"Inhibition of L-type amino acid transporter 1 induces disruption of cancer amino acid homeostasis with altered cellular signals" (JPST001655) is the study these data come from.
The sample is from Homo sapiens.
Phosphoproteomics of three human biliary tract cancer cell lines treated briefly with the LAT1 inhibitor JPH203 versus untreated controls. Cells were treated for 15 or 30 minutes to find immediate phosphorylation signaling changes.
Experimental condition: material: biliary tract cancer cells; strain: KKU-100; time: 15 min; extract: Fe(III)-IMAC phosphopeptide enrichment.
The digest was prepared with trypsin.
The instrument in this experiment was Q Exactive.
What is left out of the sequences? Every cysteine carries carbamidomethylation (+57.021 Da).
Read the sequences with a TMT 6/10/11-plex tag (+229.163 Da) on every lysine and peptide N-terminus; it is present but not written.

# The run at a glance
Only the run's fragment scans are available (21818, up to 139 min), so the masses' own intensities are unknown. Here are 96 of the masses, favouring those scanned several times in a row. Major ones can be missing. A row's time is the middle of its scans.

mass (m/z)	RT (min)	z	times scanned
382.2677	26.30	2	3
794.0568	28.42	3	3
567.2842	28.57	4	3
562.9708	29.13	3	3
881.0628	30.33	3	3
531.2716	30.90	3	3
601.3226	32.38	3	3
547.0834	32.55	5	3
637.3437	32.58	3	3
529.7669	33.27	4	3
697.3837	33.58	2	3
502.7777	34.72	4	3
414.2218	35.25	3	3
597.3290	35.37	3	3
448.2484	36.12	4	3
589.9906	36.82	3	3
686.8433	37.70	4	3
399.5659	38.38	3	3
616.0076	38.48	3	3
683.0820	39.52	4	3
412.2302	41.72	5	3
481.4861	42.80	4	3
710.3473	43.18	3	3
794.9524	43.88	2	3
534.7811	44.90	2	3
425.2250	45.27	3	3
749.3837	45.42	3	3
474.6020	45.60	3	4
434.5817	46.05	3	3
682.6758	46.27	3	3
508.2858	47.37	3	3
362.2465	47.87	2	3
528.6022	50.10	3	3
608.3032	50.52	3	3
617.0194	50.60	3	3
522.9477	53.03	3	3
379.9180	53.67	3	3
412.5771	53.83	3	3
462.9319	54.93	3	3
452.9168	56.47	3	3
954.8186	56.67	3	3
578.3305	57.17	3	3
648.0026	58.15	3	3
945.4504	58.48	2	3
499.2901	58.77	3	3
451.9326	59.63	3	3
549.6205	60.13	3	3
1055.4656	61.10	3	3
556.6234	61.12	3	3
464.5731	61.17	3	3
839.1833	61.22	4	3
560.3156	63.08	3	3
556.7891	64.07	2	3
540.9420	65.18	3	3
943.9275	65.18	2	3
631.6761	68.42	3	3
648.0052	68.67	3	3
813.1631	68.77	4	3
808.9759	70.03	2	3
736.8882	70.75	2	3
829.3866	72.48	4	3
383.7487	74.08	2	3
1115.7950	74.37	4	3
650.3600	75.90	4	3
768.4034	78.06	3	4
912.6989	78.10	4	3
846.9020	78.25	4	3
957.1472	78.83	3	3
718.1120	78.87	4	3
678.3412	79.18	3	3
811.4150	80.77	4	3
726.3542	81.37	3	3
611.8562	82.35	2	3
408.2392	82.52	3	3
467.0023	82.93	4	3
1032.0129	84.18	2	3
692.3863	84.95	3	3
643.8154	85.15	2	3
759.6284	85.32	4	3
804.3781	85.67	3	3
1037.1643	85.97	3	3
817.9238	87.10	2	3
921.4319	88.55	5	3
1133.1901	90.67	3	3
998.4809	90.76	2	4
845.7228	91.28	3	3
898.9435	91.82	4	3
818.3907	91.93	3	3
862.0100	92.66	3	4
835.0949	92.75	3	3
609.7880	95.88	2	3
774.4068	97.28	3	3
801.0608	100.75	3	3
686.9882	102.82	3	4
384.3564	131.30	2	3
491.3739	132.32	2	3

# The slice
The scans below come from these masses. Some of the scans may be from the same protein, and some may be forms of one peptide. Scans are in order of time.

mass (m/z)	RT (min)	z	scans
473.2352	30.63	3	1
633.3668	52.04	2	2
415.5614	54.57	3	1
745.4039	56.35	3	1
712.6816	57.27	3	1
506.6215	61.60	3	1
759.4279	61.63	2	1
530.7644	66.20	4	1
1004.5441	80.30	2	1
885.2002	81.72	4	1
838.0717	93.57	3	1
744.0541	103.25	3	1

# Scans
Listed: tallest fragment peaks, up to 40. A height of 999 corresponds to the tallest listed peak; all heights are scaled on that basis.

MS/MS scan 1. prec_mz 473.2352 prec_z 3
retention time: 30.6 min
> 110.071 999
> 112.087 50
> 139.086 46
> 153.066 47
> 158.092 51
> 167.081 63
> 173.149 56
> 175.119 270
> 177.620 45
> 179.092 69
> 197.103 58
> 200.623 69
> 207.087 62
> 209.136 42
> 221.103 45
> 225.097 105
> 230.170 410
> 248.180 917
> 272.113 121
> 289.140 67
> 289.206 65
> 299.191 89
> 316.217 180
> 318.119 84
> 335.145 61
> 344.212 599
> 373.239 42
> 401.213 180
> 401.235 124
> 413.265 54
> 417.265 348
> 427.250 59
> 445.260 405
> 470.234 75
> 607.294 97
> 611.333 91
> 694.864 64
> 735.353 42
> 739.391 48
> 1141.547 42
Ion assignments: no assignments
Ranked matches: no confident match

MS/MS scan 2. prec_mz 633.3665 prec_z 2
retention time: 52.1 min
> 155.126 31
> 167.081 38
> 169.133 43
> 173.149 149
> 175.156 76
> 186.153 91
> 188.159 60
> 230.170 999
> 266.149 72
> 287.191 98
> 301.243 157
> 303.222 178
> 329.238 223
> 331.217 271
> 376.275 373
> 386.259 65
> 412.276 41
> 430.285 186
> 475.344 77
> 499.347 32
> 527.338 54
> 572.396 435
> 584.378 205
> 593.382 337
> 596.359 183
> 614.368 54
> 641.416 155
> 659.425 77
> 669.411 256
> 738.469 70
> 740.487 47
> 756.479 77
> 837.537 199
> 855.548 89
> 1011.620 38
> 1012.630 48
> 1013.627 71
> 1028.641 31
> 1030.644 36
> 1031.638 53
Ion assignments: 376.275 [y1+], 475.344 [y2+], 572.396 [y3+], 331.217 [b1+], 527.338 [b3+], 641.416 [y4-H3PO4+], 740.487 [y5-H3PO4+], 837.537 [y6-H3PO4+], 596.359 [b4-H3PO4+], 303.222 [a1+], 499.347 [a3+], 584.378 [precursor-H3PO4++], 230.170 [whole tag]
Ranked matches:
* TPVS[Phospho]PVK (secure, 99%)
From: Ribosomal protein S6 kinase beta-1 (RPS6KB1, P23443) (or a close relative)

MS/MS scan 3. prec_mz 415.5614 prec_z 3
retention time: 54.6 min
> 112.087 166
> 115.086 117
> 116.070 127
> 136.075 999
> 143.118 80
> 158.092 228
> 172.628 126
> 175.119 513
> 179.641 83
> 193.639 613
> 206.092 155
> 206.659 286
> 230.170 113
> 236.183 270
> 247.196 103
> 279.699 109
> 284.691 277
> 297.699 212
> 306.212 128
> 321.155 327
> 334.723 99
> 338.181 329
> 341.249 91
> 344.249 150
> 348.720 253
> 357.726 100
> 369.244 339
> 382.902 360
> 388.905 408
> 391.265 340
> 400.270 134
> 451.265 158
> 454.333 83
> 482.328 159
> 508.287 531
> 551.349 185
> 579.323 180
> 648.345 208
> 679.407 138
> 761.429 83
Ion assignments: 175.119 [y1+], 338.181 [y2+], 451.265 [y3+], 508.287 [y4+], 579.323 [y5+], 193.639 [b1++], 158.092 [y1-NH3+], 321.155 [y2-NH3+], 761.429 [y7-H3PO4+], 482.328 [b2-NH3+], 648.345 [b3-H2O+], 284.691 [b3-H3PO4++], 348.720 [b5-H3PO4++], 382.902 [precursor-H3PO4+++], 112.087 [immonium R-NH3], 136.075 [immonium Y], 230.170 [whole tag]
Ranked matches:
* RLS[Phospho]AGLYR (secure, 99%)
From: NGFI-A-binding protein 1 (NAB1, Q13506)

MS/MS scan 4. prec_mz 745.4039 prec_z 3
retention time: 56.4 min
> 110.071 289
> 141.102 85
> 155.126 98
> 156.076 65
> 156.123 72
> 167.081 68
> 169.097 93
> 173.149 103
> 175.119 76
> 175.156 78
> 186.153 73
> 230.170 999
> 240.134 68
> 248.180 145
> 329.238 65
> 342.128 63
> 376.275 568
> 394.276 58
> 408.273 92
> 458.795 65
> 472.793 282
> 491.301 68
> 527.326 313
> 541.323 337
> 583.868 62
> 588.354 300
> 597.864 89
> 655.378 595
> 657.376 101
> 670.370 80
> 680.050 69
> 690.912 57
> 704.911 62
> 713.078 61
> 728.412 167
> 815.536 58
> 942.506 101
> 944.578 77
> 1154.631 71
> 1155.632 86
Ion assignments: 376.275 [y1+], 491.301 [y2+], 588.354 [y3+], 329.238 [b1+], 815.536 [b3+], 408.273 [b3++], 944.578 [b4+], 472.793 [b4++], 541.323 [b5++], 597.864 [b6++], 655.378 [b7++], 704.911 [b8++], 657.376 [y4-H3PO4+], 728.412 [y5-H3PO4+], 942.506 [y7-H3PO4+], 110.071 [immonium H], 230.170 [whole tag]
Ranked matches:
* VKEEHLDVAS[Phospho]PDK (secure, 99%)
From: Lethal(3)malignant brain tumor-like protein 2 (L3MBTL2, Q969R5)

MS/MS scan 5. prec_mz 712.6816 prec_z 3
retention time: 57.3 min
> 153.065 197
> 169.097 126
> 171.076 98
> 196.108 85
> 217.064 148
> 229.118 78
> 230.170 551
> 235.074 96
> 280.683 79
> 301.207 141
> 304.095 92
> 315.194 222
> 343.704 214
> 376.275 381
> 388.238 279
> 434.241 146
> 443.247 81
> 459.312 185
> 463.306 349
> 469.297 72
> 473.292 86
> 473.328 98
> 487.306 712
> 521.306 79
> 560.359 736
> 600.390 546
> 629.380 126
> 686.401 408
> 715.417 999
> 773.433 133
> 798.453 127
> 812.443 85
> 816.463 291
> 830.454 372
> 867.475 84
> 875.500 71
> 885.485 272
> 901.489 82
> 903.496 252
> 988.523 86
Ion assignments: 376.275 [y1+], 463.306 [y2+], 560.359 [y3+], 280.683 [y3++], 301.207 [b1+], 388.238 [b2+], 487.306 [b3+], 600.390 [b4+], 715.417 [b5+], 816.463 [b6+], 903.496 [b7+], 629.380 [y4-H3PO4+], 315.194 [y4-H3PO4++], 686.401 [y5-H3PO4+], 343.704 [y5-H3PO4++], 773.433 [y6-H3PO4+], 830.454 [y7-H3PO4+], 901.489 [y8-H3PO4+], 988.523 [y9-H3PO4+], 469.297 [b3-H2O+], 798.453 [b6-H2O+], 885.485 [b7-H2O+], 459.312 [a3+], 875.500 [a7+], 217.064 [internal SM[Oxidation]-H2O], 229.118 [internal LD], 235.074 [internal SM[Oxidation]], 230.170 [whole tag]
Ranked matches:
* ASVLDTSM[Oxidation]SAGSGS[Phospho]PSK (secure, 99%)
From: LIM and calponin homology domains-containing protein 1 (LIMCH1, Q9UPQ0)

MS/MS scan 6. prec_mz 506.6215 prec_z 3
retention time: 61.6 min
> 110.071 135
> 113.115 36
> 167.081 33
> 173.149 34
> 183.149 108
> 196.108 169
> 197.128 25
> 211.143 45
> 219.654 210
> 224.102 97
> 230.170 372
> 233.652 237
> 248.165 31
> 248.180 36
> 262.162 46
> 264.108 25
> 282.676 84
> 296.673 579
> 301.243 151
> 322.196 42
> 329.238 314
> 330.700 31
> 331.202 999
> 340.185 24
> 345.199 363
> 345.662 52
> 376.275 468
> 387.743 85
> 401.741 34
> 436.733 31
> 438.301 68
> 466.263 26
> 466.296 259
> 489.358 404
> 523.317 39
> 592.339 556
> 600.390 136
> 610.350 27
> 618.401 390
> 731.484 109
Ion assignments: 376.275 [y1+], 489.358 [y2+], 618.401 [y3+], 731.484 [y4+], 329.238 [b1+], 466.296 [b2+], 233.652 [b2++], 523.317 [b3+], 262.162 [b3++], 345.662 [b4++], 600.390 [y3-H2O+], 592.339 [b4-H3PO4+], 296.673 [b4-H3PO4++], 345.199 [b5-H3PO4++], 401.741 [b6-H3PO4++], 466.263 [b7-H3PO4++], 301.243 [a1+], 438.301 [a2+], 183.149 [internal PL-CO], 211.143 [internal PL], 340.185 [internal PLE], 110.071 [immonium H], 230.170 [whole tag]
Ranked matches:
* VHGS[Phospho]PLELK (secure, 99%)
From: LIM and calponin homology domains-containing protein 1 (LIMCH1, Q9UPQ0)

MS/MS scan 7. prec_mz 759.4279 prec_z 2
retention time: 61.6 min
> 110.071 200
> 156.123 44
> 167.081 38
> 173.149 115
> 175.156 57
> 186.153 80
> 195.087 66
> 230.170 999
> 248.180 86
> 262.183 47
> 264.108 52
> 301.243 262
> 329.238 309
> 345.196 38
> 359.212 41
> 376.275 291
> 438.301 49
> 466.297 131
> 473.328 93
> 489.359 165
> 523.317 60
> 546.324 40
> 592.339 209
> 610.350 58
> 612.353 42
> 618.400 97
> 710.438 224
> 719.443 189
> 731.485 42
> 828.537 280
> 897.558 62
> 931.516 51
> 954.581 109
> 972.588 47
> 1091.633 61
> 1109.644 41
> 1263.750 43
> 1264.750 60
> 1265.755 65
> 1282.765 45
Same neutral mass as scan 6, in a different charge state and at about the same time. The peaks in common include scan 6's b1+, b2+, b3+, y1+, y2+, y3+ and y4+.
Ion assignments: 376.275 [y1+], 489.359 [y2+], 618.400 [y3+], 731.485 [y4+], 828.537 [y5+], 329.238 [b1+], 466.297 [b2+], 523.317 [b3+], 897.558 [y6-H3PO4+], 954.581 [y7-H3PO4+], 1091.633 [y8-H3PO4+], 546.324 [y8-H3PO4++], 592.339 [b4-H3PO4+], 345.196 [b5-H3PO4++], 931.516 [b7-H3PO4+], 301.243 [a1+], 438.301 [a2+], 710.438 [precursor-H3PO4++], 195.087 [internal HG], 110.071 [immonium H], 230.170 [whole tag]
Ranked matches:
* VHGS[Phospho]PLELK (secure, 99%)
From: LIM and calponin homology domains-containing protein 1 (LIMCH1, Q9UPQ0)

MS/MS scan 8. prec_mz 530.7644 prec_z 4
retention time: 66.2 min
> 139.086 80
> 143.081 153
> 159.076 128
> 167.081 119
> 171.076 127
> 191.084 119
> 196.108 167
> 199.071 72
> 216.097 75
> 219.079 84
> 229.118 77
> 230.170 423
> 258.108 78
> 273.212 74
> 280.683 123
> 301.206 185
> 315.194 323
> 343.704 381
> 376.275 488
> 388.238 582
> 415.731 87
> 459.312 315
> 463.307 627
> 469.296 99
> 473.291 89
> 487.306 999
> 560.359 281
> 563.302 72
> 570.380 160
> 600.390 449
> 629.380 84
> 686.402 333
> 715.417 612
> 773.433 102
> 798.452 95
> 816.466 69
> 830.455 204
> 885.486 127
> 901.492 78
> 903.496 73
Against scan 5, this peptide measures about 15.99 Da lighter. Shared peaks include scan 5's b4+, b5+, b6+, b7+, y1+, y2+, y3+ and y3++.
Ion assignments: 376.275 [y1+], 463.307 [y2+], 560.359 [y3+], 280.683 [y3++], 301.206 [b1+], 388.238 [b2+], 487.306 [b3+], 600.390 [b4+], 715.417 [b5+], 816.466 [b6+], 903.496 [b7+], 629.380 [y4-H3PO4+], 315.194 [y4-H3PO4++], 686.402 [y5-H3PO4+], 343.704 [y5-H3PO4++], 773.433 [y6-H3PO4+], 830.455 [y7-H3PO4+], 415.731 [y7-H3PO4++], 901.492 [y8-H3PO4+], 469.296 [b3-H2O+], 798.452 [b6-H2O+], 885.486 [b7-H2O+], 273.212 [a1+], 459.312 [a3+], 159.076 [internal SA], 191.084 [internal SM-CO], 216.097 [internal SAG], 219.079 [internal SM], 229.118 [internal LD], 230.170 [whole tag]
Ranked matches:
* ASVLDTSMSAGSGS[Phospho]PSK (secure, 99%)
From: LIM and calponin homology domains-containing protein 1 (LIMCH1, Q9UPQ0)

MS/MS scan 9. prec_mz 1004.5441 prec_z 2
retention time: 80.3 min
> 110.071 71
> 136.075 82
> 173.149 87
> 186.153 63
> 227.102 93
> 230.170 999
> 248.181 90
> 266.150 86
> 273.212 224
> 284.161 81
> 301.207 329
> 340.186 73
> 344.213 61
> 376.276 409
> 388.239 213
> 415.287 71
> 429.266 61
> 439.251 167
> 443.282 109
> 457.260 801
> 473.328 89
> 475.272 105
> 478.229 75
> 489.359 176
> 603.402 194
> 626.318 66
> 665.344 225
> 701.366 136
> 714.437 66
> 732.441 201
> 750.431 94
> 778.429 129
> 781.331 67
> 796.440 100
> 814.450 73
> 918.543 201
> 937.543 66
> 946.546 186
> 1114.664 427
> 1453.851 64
Ion assignments: 376.276 [y1+], 489.359 [y2+], 603.402 [y3+], 732.441 [y4+], 918.543 [y6+], 1114.664 [y8+], 1453.851 [y11+], 301.207 [b1+], 388.239 [b2+], 781.331 [b5+], 714.437 [y4-H2O+], 457.260 [b3-H3PO4+], 796.440 [b6-H3PO4+], 273.212 [a1+], 227.102 [internal PE], 266.150 [internal PVS-H2O], 284.161 [internal PVS], 340.186 [internal PEL], 439.251 [internal ELPV], 626.318 [internal PVSVEN], 230.170 [whole tag]
Ranked matches:
* ASS[Phospho]PELPVSVENIK (secure, 99%)
From: Lethal(3)malignant brain tumor-like protein 2 (L3MBTL2, Q969R5)

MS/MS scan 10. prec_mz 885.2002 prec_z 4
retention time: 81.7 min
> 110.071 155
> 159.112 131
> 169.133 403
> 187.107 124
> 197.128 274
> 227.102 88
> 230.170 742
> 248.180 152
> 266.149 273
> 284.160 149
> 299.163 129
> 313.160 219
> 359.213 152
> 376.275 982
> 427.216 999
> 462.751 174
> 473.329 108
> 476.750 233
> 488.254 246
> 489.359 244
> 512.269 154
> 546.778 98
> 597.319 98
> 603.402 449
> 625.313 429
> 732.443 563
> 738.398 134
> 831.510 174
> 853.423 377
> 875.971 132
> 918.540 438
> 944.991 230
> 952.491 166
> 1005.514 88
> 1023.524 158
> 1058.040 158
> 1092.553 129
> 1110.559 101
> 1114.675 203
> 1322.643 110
Against scan 9, this peptide measures about 1529.70 Da heavier. Shared peaks include that scan's y1+, y2+, y3+, y4+ and y6+.
Ion assignments: 376.275 [y1+], 489.359 [y2+], 603.402 [y3+], 732.443 [y4+], 831.510 [y5+], 918.540 [y6+], 359.213 [b1+], 488.254 [b2+], 625.313 [b3+], 313.160 [b3++], 738.398 [b4+], 853.423 [b5+], 427.216 [b5++], 952.491 [b6+], 476.750 [b6++], 1023.524 [b7+], 512.269 [b7++], 1110.559 [b8+], 1322.643 [b10+], 875.971 [b12++], 1005.514 [b7-H2O+], 1092.553 [b8-H2O+], 546.778 [b8-H2O++], 597.319 [a3+], 159.112 [internal VS-CO], 169.133 [internal PV-CO], 187.107 [internal VS], 197.128 [internal PV], 227.102 [internal PE], 266.149 [internal PVS-H2O], 284.160 [internal PVS], 110.071 [immonium H], 230.170 [whole tag]
Ranked matches:
* EEHLDVASPDKAS[Phospho]S[Phospho]PELPVSVENIK (probable, 90%)
From: Lethal(3)malignant brain tumor-like protein 2 (L3MBTL2, Q969R5)

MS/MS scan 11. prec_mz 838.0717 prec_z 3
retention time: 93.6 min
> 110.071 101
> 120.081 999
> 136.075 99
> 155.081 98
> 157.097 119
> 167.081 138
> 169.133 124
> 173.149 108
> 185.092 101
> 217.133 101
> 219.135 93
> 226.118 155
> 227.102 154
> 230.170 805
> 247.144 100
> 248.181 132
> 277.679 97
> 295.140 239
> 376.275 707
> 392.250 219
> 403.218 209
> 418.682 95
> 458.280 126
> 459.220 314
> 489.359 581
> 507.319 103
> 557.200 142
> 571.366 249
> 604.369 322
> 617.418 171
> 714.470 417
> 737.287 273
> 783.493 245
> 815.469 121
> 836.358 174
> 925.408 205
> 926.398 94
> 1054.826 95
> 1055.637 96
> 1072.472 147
Ion assignments: 376.275 [y1+], 489.359 [y2+], 617.418 [y3+], 714.470 [y4+], 557.200 [b2+], 925.408 [b6+], 1072.472 [b7+], 783.493 [y5-H3PO4+], 392.250 [y5-H3PO4++], 459.220 [b2-H3PO4+], 737.287 [b4-H2O+], 836.358 [b5-H2O+], 157.097 [internal PS-CO], 167.081 [internal PS-H2O], 185.092 [internal PS], 226.118 [internal PQ], 247.144 [internal FV], 120.081 [immonium F], 230.170 [whole tag]
Ranked matches:
* CS[Phospho]PTVAFVEFPSS[Phospho]PQLK (secure, 98%)
From: LIM and calponin homology domains-containing protein 1 (LIMCH1, Q9UPQ0)

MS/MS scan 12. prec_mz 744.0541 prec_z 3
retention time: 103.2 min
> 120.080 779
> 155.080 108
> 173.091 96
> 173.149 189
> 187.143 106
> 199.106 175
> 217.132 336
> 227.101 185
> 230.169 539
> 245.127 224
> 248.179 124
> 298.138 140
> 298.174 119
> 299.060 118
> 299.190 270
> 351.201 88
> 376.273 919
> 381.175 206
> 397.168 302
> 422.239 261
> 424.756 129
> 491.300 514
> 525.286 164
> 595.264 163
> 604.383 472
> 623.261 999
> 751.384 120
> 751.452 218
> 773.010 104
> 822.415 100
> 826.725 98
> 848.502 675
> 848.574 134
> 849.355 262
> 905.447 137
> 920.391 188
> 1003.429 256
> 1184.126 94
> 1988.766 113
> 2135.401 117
Ion assignments: 376.273 [y1+], 491.300 [y2+], 604.383 [y3+], 751.452 [y4+], 848.502 [y5+], 424.756 [y5++], 397.168 [b1+], 623.261 [b3+], 849.355 [b5+], 920.391 [b6+], 525.286 [b3-H3PO4+], 751.384 [b5-H3PO4+], 822.415 [b6-H3PO4+], 1003.429 [b7-H2O+], 595.264 [a3+], 155.080 [internal AT-H2O], 173.091 [internal AT], 199.106 [internal PE-CO], 217.132 [internal FP-CO], 227.101 [internal PE], 245.127 [internal FP], 298.138 [internal PEA], 120.080 [immonium F], 230.169 [whole tag]
Ranked matches:
* S[Phospho]PEPEATLTFPFLDK (secure, 99%)
From: LIM and calponin homology domains-containing protein 1 (LIMCH1, Q9UPQ0)

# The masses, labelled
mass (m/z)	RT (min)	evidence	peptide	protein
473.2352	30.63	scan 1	unknown	-
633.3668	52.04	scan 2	TPVS[Phospho]PVK	RPS6KB1 (or a close relative)
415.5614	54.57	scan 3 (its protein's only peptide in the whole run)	RLS[Phospho]AGLYR	NAB1 (rests on one peptide)
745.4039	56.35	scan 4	VKEEHLDVAS[Phospho]PDK	L3MBTL2
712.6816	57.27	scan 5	ASVLDTSM[Oxidation]SAGSGS[Phospho]PSK	LIMCH1
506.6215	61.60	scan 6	VHGS[Phospho]PLELK	LIMCH1
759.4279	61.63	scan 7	VHGS[Phospho]PLELK	LIMCH1
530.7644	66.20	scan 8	ASVLDTSMSAGSGS[Phospho]PSK	LIMCH1
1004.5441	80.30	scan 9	ASS[Phospho]PELPVSVENIK	L3MBTL2
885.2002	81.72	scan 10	EEHLDVASPDKAS[Phospho]S[Phospho]PELPVSVENIK	L3MBTL2
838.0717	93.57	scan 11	CS[Phospho]PTVAFVEFPSS[Phospho]PQLK	LIMCH1
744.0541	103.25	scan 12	S[Phospho]PEPEATLTFPFLDK	LIMCH1

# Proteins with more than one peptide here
- Scans 4, 9 and 10: 3 peptides of Lethal(3)malignant brain tumor-like protein 2 (L3MBTL2, Q969R5). These scans cover residues 674-700 of its 705 residues.
- Scans 5, 6, 7, 8, 11 and 12: 4 peptides of LIM and calponin homology domains-containing protein 1 (LIMCH1, Q9UPQ0). These scans cover residues 510-526, 598-606, 669-685 and 718-732 of its 1083 residues.